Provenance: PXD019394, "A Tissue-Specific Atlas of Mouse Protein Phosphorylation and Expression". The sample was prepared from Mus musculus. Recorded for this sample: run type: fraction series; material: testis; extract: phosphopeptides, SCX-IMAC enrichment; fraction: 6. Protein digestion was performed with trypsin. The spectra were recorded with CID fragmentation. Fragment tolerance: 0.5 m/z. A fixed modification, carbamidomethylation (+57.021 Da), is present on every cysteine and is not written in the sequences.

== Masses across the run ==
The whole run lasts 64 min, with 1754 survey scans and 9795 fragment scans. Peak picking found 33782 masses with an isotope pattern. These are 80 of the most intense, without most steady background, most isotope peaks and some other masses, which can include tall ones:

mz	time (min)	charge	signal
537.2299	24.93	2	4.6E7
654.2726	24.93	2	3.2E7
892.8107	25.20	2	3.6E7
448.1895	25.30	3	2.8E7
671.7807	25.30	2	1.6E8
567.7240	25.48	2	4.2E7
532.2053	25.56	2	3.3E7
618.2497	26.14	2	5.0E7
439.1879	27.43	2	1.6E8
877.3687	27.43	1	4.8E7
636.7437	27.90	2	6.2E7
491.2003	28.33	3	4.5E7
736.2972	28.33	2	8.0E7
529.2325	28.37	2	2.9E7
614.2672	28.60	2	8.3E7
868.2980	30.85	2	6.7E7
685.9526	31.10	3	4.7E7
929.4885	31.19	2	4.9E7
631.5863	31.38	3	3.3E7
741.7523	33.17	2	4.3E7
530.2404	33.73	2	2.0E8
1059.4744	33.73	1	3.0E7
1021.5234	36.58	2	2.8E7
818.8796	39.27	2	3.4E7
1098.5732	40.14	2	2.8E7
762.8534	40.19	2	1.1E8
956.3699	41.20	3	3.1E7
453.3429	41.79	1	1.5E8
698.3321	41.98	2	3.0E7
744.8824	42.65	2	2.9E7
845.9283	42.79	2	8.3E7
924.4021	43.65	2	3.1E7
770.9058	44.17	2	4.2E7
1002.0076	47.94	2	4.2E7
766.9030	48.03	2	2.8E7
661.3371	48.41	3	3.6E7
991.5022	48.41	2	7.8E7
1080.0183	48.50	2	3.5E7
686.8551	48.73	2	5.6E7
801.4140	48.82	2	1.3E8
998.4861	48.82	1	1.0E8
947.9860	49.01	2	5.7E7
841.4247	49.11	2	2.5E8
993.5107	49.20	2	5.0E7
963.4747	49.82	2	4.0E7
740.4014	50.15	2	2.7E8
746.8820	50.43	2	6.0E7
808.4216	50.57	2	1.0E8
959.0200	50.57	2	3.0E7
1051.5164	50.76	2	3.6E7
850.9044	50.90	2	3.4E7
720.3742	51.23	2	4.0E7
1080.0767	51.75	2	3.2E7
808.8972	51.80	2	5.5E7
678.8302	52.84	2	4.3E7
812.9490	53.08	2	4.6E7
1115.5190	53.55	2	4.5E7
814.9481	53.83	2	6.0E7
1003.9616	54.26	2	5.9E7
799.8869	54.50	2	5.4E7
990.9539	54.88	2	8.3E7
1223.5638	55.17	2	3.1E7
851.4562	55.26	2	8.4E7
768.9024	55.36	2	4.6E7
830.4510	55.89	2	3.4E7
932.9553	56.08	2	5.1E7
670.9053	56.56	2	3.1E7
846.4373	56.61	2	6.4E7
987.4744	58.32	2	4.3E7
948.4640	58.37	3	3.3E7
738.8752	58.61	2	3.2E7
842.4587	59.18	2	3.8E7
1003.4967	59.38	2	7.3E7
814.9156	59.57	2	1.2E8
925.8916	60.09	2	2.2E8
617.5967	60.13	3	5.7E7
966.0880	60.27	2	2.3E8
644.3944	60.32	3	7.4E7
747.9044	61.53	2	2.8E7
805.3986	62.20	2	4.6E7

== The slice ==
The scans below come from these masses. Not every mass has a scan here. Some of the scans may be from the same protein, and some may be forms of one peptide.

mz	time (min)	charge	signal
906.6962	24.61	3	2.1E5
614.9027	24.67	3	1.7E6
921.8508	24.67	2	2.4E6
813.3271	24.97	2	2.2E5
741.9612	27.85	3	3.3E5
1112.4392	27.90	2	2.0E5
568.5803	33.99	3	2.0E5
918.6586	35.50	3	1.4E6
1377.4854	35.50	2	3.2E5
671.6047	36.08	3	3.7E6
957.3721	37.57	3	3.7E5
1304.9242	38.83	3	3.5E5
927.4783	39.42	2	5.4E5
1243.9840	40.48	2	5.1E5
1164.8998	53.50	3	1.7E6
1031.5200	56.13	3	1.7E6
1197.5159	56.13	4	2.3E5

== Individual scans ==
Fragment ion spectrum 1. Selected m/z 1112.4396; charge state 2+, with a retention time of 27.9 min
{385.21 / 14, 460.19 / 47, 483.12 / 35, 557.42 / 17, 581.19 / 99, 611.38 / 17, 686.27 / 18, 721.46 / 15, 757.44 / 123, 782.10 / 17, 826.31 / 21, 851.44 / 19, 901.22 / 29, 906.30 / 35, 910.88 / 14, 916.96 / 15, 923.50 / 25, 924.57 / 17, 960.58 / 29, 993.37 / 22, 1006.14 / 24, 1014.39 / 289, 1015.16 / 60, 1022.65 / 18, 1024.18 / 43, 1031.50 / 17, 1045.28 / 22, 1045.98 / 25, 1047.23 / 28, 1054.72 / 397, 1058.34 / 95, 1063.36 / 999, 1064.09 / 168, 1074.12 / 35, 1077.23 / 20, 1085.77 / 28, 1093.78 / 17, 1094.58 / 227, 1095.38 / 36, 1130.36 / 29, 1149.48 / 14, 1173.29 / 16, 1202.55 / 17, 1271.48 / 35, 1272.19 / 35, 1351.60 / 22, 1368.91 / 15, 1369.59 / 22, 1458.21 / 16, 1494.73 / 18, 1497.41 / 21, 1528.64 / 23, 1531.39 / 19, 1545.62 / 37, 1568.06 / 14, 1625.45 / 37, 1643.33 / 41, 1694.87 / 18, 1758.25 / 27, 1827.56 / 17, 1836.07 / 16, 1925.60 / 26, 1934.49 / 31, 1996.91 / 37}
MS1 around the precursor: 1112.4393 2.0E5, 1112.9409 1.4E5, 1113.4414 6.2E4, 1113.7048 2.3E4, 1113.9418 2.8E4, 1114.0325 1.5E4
What it could be:
1) RAAS[Phospho]DGQYENQS[Phospho]PEATSPR (0.95)
Labelled peaks: {"prec-H3PO4++": 1063.36, "y7": 757.44, "b5": 581.19, "b9": 1058.34, "y4": 460.19, "y14-H2O": 1625.45, "y14-H3PO4": 1545.62, "y17": 1996.91, "y8-H2O": 906.30, "b5-H3PO4": 483.12, "b17-H2O": 1934.49, "a8": 901.22, "b9-H3PO4": 960.58, "y16": 1925.60, "b12-H3PO4": 1369.59, "y8-H3PO4": 826.31, "y16-H3PO4": 1827.56, "b11-H3PO4": 1202.55}

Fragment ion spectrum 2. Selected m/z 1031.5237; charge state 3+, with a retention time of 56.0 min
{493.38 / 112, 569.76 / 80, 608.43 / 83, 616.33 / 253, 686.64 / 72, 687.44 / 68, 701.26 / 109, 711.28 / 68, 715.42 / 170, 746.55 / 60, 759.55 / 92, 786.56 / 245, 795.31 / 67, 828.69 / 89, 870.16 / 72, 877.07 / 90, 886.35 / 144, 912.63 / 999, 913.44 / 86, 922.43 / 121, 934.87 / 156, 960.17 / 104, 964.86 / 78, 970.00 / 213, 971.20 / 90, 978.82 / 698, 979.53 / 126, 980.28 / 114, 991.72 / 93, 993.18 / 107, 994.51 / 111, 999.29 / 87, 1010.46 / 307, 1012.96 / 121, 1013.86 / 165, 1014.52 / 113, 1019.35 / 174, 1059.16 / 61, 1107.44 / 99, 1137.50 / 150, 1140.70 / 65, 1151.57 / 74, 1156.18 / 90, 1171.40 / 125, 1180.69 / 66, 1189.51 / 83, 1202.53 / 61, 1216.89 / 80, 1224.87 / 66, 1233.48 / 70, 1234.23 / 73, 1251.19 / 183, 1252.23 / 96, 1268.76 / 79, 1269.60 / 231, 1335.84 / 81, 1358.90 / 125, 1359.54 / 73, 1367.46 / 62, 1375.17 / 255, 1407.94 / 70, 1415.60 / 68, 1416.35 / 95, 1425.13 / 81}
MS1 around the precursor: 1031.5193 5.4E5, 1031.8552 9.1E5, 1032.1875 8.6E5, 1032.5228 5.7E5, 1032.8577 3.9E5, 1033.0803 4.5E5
What it could be:
1) S[Phospho]VSEINSDDELPGKGYALVPIIVSPSTPK (0.50)
2) SVS[Phospho]EINSDDELPGKGYALVPIIVSPSTPK (0.20)
3) SVSEINS[Phospho]DDELPGKGYALVPIIVSPSTPK (0.15)
Same sequence; the site is what is uncertain.
Labelled peaks, assuming the first: {"y18++": 912.63, "b18++": 978.82, "b9-NH3": 1010.46, "b26++": 1375.17, "y6": 616.33, "b11": 1269.60, "y7": 715.42, "y11": 1137.50, "b16++": 886.35, "b27-H2O++": 1416.35, "y8": 828.69, "b22++": 1189.51, "b28-H3PO4++ or b27++": 1425.13, "b12-H3PO4": 1268.76, "y23+++": 795.31, "b22-H2O++": 1180.69, "b22-H3PO4++": 1140.70}

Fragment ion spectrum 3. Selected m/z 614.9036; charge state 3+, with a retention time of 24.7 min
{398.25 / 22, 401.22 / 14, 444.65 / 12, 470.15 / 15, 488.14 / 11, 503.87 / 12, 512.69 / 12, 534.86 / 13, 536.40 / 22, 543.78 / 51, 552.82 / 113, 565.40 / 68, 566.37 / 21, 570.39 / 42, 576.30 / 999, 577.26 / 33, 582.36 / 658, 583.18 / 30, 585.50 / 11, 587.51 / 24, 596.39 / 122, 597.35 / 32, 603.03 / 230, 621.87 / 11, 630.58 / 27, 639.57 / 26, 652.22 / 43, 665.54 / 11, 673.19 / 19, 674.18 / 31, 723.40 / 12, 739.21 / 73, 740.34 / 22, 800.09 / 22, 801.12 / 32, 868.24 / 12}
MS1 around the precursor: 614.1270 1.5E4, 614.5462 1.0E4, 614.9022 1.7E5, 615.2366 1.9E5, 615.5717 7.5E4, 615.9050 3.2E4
What it could be:
1) AHS[Phospho]PAEGASSESSS[Phospho]PGPK (0.75)
2) AHS[Phospho]PAEGASSESS[Phospho]SPGPK (0.10)
3) AHSPAEGAS[Phospho]SESSS[Phospho]PGPK (0.05)
Same sequence; the site is what is uncertain.
Labelled peaks, assuming the first: {"prec-H3PO4+++": 582.36, "b12++": 596.39, "b11++": 552.82, "y7": 739.21, "y6": 652.22, "b8": 801.12, "b14-H3PO4++": 674.18, "y7 13C": 740.34, "y4": 398.25}

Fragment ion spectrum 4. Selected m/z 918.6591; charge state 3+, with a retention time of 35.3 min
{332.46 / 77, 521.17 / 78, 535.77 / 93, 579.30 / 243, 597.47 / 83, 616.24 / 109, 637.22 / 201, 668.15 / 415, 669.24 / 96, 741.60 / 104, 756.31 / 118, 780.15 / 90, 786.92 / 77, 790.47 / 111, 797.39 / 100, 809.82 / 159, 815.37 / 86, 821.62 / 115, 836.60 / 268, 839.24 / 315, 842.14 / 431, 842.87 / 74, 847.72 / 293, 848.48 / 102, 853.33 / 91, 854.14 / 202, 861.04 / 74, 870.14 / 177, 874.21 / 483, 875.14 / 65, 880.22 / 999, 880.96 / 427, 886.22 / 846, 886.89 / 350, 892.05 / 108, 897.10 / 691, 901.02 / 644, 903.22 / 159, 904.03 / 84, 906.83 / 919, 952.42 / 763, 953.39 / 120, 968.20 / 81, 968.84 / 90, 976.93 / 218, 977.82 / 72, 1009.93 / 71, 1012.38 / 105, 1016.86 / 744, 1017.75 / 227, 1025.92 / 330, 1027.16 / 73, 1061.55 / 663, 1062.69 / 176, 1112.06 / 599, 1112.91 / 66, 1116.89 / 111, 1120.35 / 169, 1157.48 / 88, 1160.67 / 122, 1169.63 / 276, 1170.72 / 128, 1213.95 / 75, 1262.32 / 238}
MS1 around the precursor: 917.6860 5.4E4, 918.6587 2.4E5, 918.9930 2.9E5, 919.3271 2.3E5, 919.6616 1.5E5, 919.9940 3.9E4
What it could be:
1) ETWDTAEEDS[Phospho]GT[Phospho]DSEYDESGKSR (0.75)
2) ETWDTAEEDS[Phospho]GTDS[Phospho]EYDESGKSR (0.05)
Same sequence; the site is what is uncertain.
Labelled peaks, assuming the first: {"prec-H3PO4+++": 886.22, "y15++": 897.10, "y18++": 1061.55, "y19++": 1112.06, "y21+++": 842.14, "y17++": 1025.92, "y14++": 839.24, "y20++": 1169.63, "y10++": 579.30, "y21++": 1262.32, "y17-H3PO4++": 976.93, "y11++": 637.22, "y14-H3PO4++ or b13-H2O++": 790.47, "y18-H3PO4++": 1012.38, "b12++ or y19+++": 741.60, "y9++": 535.77, "y20+++": 780.15, "y10": 1157.48, "b7-H2O": 815.37, "y6++": 332.46, "b14++": 842.87}

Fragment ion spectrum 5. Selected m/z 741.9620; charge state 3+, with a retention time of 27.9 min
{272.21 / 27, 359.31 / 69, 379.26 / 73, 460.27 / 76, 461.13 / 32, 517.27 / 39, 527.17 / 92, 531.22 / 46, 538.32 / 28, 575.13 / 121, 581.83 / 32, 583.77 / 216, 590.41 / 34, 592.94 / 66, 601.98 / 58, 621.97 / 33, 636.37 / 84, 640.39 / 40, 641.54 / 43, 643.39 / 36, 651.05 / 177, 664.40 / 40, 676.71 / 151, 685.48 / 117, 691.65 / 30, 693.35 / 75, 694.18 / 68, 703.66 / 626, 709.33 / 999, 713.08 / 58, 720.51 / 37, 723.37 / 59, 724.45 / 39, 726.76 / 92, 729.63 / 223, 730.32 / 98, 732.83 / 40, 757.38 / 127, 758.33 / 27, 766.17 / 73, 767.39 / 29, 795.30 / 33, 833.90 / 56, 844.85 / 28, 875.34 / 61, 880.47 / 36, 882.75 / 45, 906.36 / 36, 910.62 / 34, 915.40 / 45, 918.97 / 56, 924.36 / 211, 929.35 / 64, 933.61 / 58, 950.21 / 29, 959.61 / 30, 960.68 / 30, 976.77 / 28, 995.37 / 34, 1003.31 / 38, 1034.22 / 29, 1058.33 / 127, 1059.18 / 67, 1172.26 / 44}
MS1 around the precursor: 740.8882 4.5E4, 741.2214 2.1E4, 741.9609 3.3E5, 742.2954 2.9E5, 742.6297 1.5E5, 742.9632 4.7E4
The same neutral mass as scan 1, in a different charge state and at about the same time. Shared peaks include that scan's b9, y4 and y7.
What it could be:
1) RAAS[Phospho]DGQYENQS[Phospho]PEATSPR (0.98)
Labelled peaks: {"prec-H3PO4+++": 709.33, "y12++": 729.63, "y10++": 583.77, "y8": 924.36, "b11++": 651.05, "y7": 757.38, "b9": 1058.33, "y10-NH3++ or y10-H2O++": 575.13, "b12-H3PO4++": 685.48, "y9++": 527.17, "y4": 460.27, "y3": 359.31, "b9 13C": 1059.18, "b8": 929.35, "b11-H3PO4++": 601.98, "b15-H3PO4++": 833.90, "y5": 531.22, "y8-H2O": 906.36, "y4 13C": 461.13, "y2": 272.21, "y7 13C": 758.33}

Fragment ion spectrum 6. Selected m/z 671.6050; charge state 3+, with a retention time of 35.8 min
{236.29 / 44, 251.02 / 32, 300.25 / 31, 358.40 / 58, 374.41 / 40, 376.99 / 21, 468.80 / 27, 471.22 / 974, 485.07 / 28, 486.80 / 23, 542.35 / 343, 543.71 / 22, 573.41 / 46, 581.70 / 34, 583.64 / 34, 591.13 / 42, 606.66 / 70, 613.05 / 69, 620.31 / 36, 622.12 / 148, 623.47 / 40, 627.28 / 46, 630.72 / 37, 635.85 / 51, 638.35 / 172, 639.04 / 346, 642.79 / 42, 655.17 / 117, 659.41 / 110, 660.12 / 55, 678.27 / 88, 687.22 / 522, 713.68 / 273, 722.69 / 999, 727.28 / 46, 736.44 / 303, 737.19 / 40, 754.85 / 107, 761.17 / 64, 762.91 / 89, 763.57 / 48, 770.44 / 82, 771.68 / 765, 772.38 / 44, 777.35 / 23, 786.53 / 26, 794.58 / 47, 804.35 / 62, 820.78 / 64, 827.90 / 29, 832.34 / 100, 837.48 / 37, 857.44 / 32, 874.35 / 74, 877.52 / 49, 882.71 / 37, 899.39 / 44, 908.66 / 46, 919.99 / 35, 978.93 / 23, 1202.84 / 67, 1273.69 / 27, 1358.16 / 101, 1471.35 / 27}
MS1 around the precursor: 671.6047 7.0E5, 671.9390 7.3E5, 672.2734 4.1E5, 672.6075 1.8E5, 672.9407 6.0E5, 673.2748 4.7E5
What it could be:
1) HS[Phospho]SLPTES[Phospho]DEDIAPAQR (0.50)
2) HSS[Phospho]LPTES[Phospho]DEDIAPAQR (0.40)
Same sequence; the site is what is uncertain.
Labelled peaks, assuming the first: {"b13-H3PO4++": 722.69, "y4": 471.22, "b13++": 771.68, "b12-H3PO4++": 687.22, "prec-H3PO4+++": 639.04, "y5": 542.35, "b12++": 736.44, "y6-NH3": 638.35, "b10++": 622.12, "y13++": 754.85, "b7": 832.34, "y7": 770.44, "a7": 804.35, "b12-H2O++": 727.28, "b10-H3PO4++": 573.41, "y8": 899.39, "y4++": 236.29, "y10++": 591.13, "b11-H3PO4++": 630.72, "b16++": 919.99, "b12": 1471.35}

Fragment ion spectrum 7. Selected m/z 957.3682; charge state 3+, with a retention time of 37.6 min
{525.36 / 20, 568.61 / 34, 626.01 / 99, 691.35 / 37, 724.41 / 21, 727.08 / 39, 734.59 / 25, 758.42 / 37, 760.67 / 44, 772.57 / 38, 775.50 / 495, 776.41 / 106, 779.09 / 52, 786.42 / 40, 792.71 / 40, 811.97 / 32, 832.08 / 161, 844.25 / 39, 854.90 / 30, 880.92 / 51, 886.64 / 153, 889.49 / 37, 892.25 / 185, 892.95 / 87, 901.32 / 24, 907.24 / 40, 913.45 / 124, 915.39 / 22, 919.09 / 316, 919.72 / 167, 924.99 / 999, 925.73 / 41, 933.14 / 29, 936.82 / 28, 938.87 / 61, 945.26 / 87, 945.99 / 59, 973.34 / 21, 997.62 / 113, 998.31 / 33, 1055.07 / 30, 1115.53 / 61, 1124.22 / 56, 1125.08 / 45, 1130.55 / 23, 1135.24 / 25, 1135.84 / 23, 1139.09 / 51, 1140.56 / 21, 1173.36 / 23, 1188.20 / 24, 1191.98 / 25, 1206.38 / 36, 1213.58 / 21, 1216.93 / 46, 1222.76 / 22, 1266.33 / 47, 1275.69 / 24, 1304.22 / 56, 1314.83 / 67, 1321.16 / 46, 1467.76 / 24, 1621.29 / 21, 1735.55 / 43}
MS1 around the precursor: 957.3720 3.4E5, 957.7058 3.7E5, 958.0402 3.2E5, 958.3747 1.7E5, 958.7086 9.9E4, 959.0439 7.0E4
What it could be:
1) NGAGQS[Phospho]S[Phospho]DSEDLPAMDSSSNCTPVKR (0.85)
Labelled peaks: {"prec-H3PO4+++": 924.99, "y14++": 775.50, "y25+++": 919.72, "y15++": 832.08, "y25-H2O+++": 913.45, "y18++": 997.62, "y11++": 626.01, "y17-H2O++ or y17-NH3++": 945.26, "b8-H3PO4": 779.09, "b16": 1735.55, "y12++": 691.35, "y16++": 889.49, "y19++": 1055.07}

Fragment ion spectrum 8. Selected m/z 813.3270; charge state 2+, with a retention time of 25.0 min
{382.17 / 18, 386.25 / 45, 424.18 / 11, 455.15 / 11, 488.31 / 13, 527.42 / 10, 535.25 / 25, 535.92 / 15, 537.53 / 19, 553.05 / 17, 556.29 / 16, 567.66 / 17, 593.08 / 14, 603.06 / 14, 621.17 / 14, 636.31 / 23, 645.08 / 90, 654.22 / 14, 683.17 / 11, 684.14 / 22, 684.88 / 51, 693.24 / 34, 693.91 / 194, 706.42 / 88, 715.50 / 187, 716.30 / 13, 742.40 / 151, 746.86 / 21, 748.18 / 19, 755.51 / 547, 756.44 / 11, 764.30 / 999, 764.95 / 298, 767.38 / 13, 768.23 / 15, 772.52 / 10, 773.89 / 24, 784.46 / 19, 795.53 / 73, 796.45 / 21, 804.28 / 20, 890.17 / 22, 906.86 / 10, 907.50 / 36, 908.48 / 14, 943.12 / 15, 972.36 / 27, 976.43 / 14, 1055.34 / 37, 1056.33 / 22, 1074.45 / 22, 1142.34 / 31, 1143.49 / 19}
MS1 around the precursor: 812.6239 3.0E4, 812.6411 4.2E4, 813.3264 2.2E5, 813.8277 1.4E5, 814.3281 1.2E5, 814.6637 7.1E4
What it could be:
1) [Gln->pyro-Glu]-QQPSQS[Phospho]PRTS[Phospho]PNR (0.70)
2) [Gln->pyro-Glu]-QQPSQS[Phospho]PRT[Phospho]SPNR (0.25)
Same sequence; the site is what is uncertain.
Labelled peaks, assuming the first: {"prec-H3PO4++": 764.30, "y11++": 693.91, "y11-H3PO4++ or y10++": 645.08, "y11-H2O++": 684.88, "y3": 386.25, "b9-H2O": 1055.34, "y7": 907.50, "b10-H3PO4": 1142.34, "b8": 972.36, "y8": 1074.45, "prec-H2O++": 804.28, "b10-H3PO4 13C": 1143.49, "y5-H3PO4": 556.29, "y8-H3PO4": 976.43, "y7 13C": 908.48}

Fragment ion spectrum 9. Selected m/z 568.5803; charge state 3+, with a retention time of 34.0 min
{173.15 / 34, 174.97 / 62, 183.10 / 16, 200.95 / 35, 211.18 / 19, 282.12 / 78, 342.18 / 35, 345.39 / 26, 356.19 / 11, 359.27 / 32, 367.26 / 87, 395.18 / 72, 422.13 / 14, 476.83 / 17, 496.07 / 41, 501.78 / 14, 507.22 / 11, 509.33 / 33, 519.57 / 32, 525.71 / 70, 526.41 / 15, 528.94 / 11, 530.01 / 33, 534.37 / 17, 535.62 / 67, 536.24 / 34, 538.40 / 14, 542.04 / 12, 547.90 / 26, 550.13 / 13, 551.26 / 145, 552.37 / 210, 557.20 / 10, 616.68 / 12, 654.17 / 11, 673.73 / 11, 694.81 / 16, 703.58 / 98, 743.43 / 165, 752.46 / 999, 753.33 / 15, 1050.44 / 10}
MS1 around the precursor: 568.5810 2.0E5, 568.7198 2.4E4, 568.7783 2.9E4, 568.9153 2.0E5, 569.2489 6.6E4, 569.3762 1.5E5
What it could be:
1) TVGTNT[Phospho]PPS[Phospho]PGFGRR (0.98)
Labelled peaks: {"y13++": 752.46, "y13-H2O++": 743.43, "y13-H3PO4++": 703.58, "b7-H2O++": 367.26, "y9++": 525.71, "y1": 174.97, "b2": 200.95, "a2": 173.15, "b4": 359.27, "b10-H2O++": 547.90, "y9": 1050.44}

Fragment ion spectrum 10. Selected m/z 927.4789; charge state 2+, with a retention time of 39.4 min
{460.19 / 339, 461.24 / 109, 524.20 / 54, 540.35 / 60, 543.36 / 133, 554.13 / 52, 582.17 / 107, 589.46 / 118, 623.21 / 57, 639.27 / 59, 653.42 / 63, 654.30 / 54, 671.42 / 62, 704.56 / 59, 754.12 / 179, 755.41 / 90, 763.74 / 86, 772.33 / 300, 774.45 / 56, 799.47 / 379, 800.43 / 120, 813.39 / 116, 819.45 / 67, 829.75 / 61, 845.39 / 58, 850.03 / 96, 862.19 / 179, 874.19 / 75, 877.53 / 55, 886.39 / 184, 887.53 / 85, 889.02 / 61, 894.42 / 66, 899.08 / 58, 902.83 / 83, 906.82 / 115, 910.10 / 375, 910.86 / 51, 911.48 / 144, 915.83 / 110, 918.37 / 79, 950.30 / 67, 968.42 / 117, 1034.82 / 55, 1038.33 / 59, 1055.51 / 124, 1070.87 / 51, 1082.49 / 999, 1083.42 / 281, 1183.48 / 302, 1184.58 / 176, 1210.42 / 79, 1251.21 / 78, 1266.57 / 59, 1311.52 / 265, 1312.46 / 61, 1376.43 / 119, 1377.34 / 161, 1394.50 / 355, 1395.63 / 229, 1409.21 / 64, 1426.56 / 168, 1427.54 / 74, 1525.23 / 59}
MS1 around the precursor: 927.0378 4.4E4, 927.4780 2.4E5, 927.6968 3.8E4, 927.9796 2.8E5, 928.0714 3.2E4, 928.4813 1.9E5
What it could be:
1) LSQVN[Deamidated]GATPVSPIEPESK (0.95)
Labelled peaks: {"y10": 1082.49, "y7": 799.47, "b14": 1394.50, "y4": 460.19, "y11": 1183.48, "b8": 772.33, "y10 13C": 1083.42, "y13": 1311.52, "b14 13C": 1395.63, "y8": 886.39, "y11 13C": 1184.58, "y14": 1426.56, "b5": 543.36, "b11": 1055.51, "y7 13C": 800.43, "y5": 589.46, "b10": 968.42, "y4 13C": 461.24, "b6-H2O": 582.17, "b8-NH3": 755.41, "y15++": 763.74, "y8 13C": 887.53, "prec-H2O++": 918.37, "y14 13C": 1427.54, "b10-H2O": 950.30, "b7-H2O": 653.42, "b7": 671.42, "y13 13C": 1312.46, "b11-NH3": 1038.33}

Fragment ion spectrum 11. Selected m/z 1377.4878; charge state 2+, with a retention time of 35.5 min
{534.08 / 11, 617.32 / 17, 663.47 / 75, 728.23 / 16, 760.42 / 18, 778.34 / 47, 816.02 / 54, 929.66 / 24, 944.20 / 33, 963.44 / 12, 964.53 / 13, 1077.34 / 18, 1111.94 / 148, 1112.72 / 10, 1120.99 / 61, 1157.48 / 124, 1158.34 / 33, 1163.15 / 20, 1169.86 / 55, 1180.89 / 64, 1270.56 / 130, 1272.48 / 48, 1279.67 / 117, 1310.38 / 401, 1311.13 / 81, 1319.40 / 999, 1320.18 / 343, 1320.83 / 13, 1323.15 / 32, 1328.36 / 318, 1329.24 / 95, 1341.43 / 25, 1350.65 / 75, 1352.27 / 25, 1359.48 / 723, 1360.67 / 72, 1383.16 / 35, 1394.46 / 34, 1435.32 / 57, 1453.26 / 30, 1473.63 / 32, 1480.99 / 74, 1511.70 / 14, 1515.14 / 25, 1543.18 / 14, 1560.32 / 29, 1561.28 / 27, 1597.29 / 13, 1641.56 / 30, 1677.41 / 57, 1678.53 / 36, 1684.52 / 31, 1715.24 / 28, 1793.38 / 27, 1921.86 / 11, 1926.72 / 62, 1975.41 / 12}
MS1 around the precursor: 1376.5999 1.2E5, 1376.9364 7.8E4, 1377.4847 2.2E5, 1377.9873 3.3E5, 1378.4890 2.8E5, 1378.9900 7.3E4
What it could be:
1) ETWDTAEEDS[Phospho]GT[Phospho]DSEYDESGKSR (0.90)
Labelled peaks: {"prec-H3PO4++": 1328.36, "y19++": 1111.94, "y10": 1157.48, "y6": 663.47, "y14": 1677.41, "y11": 1272.48, "y7": 778.34, "y14 13C": 1678.53, "b8-H2O": 944.20, "y10 13C": 1158.34, "b14": 1684.52, "b9": 1077.34}

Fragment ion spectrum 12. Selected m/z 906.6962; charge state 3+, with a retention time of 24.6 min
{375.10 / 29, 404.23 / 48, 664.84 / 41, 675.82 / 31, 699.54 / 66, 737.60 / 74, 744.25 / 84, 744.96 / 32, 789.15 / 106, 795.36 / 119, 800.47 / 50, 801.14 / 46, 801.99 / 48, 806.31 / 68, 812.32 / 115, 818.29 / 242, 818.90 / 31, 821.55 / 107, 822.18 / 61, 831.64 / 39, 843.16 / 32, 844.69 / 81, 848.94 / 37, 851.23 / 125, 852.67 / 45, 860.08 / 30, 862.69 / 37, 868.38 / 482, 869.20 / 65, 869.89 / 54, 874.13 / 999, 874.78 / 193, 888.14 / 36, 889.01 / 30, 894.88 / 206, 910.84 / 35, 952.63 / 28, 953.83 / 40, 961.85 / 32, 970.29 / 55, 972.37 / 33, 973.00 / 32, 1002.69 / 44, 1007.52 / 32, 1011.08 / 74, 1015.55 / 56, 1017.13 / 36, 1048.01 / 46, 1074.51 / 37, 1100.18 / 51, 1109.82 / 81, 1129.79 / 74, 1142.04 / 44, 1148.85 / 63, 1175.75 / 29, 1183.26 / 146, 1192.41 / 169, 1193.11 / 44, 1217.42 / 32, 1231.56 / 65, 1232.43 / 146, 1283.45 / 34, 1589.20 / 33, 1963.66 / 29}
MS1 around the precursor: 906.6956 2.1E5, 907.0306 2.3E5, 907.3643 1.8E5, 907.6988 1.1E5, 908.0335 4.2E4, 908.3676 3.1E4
What it could be:
1) PAS[Phospho]PGAQSPKDDNEDNSNDGTHPCK (0.60)
2) PASPGAQS[Phospho]PKDDNEDNSNDGTHPCK (0.20)
Same sequence; the site is what is uncertain.
Labelled peaks, assuming the first: {"prec-H3PO4+++": 874.13, "y23-H3PO4+++": 818.29, "y22++": 1192.41, "y22-H2O++": 1183.26, "b15++ or y22+++": 795.36, "y10": 1129.79, "y6": 699.54, "b12": 1231.56, "y3": 404.23, "y14++": 801.99, "b16++": 852.67, "y17++": 972.37, "b19-H3PO4++": 961.85}

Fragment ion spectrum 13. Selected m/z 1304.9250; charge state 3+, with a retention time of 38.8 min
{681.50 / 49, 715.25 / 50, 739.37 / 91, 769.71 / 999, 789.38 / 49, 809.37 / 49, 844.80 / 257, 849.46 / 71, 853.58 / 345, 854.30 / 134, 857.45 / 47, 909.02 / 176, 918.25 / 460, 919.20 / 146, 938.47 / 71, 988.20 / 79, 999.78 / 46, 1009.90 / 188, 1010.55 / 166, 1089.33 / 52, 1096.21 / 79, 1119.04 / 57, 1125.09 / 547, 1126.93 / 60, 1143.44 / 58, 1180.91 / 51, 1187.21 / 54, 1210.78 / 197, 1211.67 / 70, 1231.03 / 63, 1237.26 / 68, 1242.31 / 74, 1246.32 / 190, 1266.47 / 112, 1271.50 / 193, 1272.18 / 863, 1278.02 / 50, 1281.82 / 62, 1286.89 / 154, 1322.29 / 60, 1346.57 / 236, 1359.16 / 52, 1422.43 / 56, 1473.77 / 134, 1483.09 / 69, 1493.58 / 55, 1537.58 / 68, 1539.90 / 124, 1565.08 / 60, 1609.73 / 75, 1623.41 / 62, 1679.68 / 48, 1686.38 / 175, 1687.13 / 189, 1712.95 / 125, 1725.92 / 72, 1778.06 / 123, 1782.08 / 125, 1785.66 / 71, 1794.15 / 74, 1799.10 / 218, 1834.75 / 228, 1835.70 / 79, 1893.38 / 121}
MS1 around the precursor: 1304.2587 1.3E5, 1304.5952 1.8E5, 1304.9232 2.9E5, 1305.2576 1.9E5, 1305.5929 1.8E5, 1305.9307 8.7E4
What it could be:
1) GEGES[Phospho]PPVNGTDEAAGATGDAIEPAPPSQEAEAKGEVAPK picked at isotope +2 (0.65)
2) GEGES[Phospho]PPVN[Deamidated]GTDEAAGATGDAIEPAPPSQEAEAKGEVAPK picked at isotope +1 (0.15)
3) GEGES[Phospho]PPVNGTDEAAGATGDAIEPAPPSQ[Deamidated]EAEAKGEVAPK picked at isotope +1 (0.05)
The extra dalton could be deamidation or an isotope peak.
Labelled peaks, assuming the first: {"y15++": 769.71, "y18++": 918.25, "y17++": 853.58, "y28++": 1346.57, "b37++": 1799.10, "y25++": 1210.78, "prec-H3PO4+++": 1271.50, "y26++": 1246.32, "y20++": 1009.90, "y35++": 1686.38, "y32++": 1539.90, "y22++": 1096.21, "b9-H3PO4": 849.46, "y27++": 1281.82, "b26-H3PO4++": 1187.21, "b19-H3PO4": 1679.68}

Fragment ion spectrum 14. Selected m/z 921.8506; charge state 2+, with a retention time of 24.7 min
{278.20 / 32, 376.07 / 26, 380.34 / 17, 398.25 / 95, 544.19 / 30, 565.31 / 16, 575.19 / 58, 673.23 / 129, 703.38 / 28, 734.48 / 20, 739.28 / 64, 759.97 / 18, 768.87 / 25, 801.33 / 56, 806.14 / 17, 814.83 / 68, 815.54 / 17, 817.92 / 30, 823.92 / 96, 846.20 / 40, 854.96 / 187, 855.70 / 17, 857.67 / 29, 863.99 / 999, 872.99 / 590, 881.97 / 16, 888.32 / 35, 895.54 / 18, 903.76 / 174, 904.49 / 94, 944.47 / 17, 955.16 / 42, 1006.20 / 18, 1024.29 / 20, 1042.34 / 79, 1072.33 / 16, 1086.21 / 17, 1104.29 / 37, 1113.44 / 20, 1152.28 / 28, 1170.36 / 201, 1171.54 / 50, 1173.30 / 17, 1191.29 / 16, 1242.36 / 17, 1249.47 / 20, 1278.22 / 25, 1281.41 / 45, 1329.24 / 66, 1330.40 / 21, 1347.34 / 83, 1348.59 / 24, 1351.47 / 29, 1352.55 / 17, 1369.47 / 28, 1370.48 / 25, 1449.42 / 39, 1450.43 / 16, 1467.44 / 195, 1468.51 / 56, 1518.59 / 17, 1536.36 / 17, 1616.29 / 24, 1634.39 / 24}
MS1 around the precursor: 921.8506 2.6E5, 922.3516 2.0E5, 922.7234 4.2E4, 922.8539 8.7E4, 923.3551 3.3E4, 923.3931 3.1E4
What it could be:
1) AHS[Phospho]PAEGASSESSS[Phospho]PGPK (0.95)
Labelled peaks: {"prec-H3PO4++": 872.99, "y12": 1170.36, "y15": 1467.44, "b6": 673.23, "y4": 398.25, "b14-H3PO4": 1347.34, "y10": 1042.34, "y7": 739.28, "b6-H3PO4": 575.19, "y15 13C": 1468.51, "b8": 801.33, "y12 13C": 1171.54, "y13-H2O": 1281.41, "y9": 955.16, "y15-H2O": 1449.42, "b11": 1104.29, "b9": 888.32, "b3-H3PO4": 278.20, "y16++": 817.92, "b5": 544.19, "y15-H3PO4": 1369.47, "y12-H2O": 1152.28, "b8-H3PO4": 703.38, "b3": 376.07, "y16-H3PO4++": 768.87, "y16": 1634.39, "y15++": 734.48, "y11": 1113.44, "y10-H3PO4": 944.47, "y12-H3PO4": 1072.33, "y15-H2O 13C": 1450.43}

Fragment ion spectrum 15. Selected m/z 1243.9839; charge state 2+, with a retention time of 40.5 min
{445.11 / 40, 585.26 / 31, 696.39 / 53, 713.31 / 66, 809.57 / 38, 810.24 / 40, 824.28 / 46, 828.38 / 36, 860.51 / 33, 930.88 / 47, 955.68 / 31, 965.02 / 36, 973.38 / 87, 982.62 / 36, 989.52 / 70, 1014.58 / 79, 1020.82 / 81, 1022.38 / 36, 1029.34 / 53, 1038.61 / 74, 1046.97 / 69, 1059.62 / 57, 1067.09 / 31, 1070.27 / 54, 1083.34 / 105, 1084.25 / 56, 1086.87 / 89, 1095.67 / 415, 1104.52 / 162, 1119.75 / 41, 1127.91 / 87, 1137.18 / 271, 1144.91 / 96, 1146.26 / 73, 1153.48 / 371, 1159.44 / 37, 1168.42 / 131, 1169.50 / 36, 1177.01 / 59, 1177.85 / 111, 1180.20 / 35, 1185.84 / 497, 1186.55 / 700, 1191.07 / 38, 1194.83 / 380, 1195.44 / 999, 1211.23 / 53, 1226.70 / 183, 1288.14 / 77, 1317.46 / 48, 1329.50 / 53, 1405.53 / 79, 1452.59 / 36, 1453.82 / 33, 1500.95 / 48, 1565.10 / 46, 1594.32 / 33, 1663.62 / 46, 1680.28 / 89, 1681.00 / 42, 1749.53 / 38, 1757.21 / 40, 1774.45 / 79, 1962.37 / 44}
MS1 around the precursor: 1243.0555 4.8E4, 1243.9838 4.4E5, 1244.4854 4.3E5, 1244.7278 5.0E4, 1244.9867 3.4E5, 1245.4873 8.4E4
What it could be:
1) KQSQIQNQQSS[Phospho]DLDS[Phospho]DVEDY (0.55)
2) KQSQIQNQQS[Phospho]SDLDS[Phospho]DVEDY (0.40)
Same sequence; the site is what is uncertain.
Labelled peaks, assuming the first: {"prec-H3PO4++": 1195.44, "b18++": 1095.67, "b19++ or b10-NH3": 1153.48, "b19-H3PO4++": 1104.52, "b9": 1083.34, "b19-NH3++ or b19-H2O++": 1144.91, "b18-H2O++": 1086.87, "b14": 1680.28, "y14": 1774.45, "b18-H3PO4++": 1046.97, "b6": 713.31, "b9 13C": 1084.25, "b6-NH3": 696.39, "b14-NH3": 1663.62, "y7-H3PO4": 824.28, "b7-NH3": 810.24, "b15-H3PO4": 1749.53, "b12": 1452.59, "b5": 585.26}

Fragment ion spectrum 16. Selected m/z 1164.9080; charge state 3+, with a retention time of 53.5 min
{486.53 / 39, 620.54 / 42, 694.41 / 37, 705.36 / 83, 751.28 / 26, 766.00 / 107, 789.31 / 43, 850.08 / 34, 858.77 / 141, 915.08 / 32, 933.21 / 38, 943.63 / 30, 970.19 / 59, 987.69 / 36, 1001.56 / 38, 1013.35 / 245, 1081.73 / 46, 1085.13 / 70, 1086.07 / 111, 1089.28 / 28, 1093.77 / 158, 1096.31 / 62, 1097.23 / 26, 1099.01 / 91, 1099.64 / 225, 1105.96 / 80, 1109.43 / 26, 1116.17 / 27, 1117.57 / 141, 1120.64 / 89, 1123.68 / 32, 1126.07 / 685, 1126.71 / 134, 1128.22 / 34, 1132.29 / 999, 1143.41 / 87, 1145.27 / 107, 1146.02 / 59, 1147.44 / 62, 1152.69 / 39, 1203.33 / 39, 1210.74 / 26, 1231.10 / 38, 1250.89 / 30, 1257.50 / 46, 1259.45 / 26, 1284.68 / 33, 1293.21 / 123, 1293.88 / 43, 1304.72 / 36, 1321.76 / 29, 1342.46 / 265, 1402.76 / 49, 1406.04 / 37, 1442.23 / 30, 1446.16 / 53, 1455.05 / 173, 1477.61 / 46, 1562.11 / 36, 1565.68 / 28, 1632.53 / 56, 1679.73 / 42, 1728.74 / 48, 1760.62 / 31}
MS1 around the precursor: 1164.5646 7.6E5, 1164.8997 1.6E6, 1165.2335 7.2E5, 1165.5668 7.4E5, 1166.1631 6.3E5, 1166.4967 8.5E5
What it could be:
1) DLSTS[Phospho]PKPSPIPS[Phospho]PVLGQKPNASQSLLAWCR picked at isotope +1 (0.50)
2) DLSTSPKPS[Phospho]PIPS[Phospho]PVLGQKPNASQSLLAWCR picked at isotope +1 (0.20)
3) DLS[Phospho]TSPKPSPIPS[Phospho]PVLGQKPNASQSLLAWCR picked at isotope +1 (0.20)
4) DLST[Phospho]SPKPSPIPS[Phospho]PVLGQKPNASQSLLAWCR picked at isotope +1 (0.05)
Same sequence; the site is what is uncertain.
Labelled peaks, assuming the first: {"prec-H3PO4+++": 1132.29, "y30+++": 1126.07, "y24++": 1342.46, "y18++": 1013.35, "y26++": 1455.05, "y30-H3PO4+++ or b20++": 1093.77, "y15++": 858.77, "y24-H3PO4++": 1293.21, "y13++": 766.00, "y20++": 1145.27, "y9": 1120.64, "y5": 705.36, "y29++": 1632.53, "y12": 1402.76, "y21-H3PO4++": 1152.69, "y16++": 915.08, "b15-H3PO4": 1565.68}

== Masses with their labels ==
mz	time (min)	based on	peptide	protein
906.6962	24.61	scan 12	PAS[Phospho]PGAQSPKDDNEDNSNDGTHPCK (site uncertain)	Phf10
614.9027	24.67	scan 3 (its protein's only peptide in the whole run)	AHS[Phospho]PAEGASSESSS[Phospho]PGPK (site uncertain)	Flcn (rests on one peptide)
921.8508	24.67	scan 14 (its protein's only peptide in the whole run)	AHS[Phospho]PAEGASSESSS[Phospho]PGPK	Flcn (rests on one peptide)
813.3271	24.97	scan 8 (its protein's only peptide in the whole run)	[Gln->pyro-Glu]-QQPSQS[Phospho]PRTS[Phospho]PNR (site uncertain)	Elac2 (rests on one peptide)
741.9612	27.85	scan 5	RAAS[Phospho]DGQYENQS[Phospho]PEATSPR	Tns1
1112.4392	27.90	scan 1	RAAS[Phospho]DGQYENQS[Phospho]PEATSPR	Tns1
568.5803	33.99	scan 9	TVGTNT[Phospho]PPS[Phospho]PGFGRR	Tns1
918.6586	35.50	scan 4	ETWDTAEEDS[Phospho]GT[Phospho]DSEYDESGKSR (uncertain)	Usp47, if the peptide is right
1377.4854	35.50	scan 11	ETWDTAEEDS[Phospho]GT[Phospho]DSEYDESGKSR	Usp47
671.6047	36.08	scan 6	HS[Phospho]SLPTES[Phospho]DEDIAPAQR (site uncertain)	Ap3d1
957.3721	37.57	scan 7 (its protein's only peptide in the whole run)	NGAGQS[Phospho]S[Phospho]DSEDLPAMDSSSNCTPVKR	Arid4a (rests on one peptide)
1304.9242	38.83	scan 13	GEGES[Phospho]PPVNGTDEAAGATGDAIEPAPPSQEAEAKGEVAPK picked at isotope +2 (uncertain)	Marcksl1
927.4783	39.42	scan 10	LSQVN[Deamidated]GATPVSPIEPESK	Mybbp1a
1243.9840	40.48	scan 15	KQSQIQNQQSS[Phospho]DLDS[Phospho]DVEDY (site uncertain)	Lig1
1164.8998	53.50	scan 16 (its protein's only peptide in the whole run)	DLSTS[Phospho]PKPSPIPS[Phospho]PVLGQKPNASQSLLAWCR picked at isotope +1 (site uncertain)	Ehbp1 (rests on one peptide)
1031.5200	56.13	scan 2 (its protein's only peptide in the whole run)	S[Phospho]VSEINSDDELPGKGYALVPIIVSPSTPK (site uncertain)	Tmf1 (rests on one peptide)
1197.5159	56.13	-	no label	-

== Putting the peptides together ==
- Scans 1, 5 and 9: 2 peptides of Tensin-1 (Tns1, E9Q0S6). These scans cover residues 1051-1069 and 1338-1352 of its 1888 residues.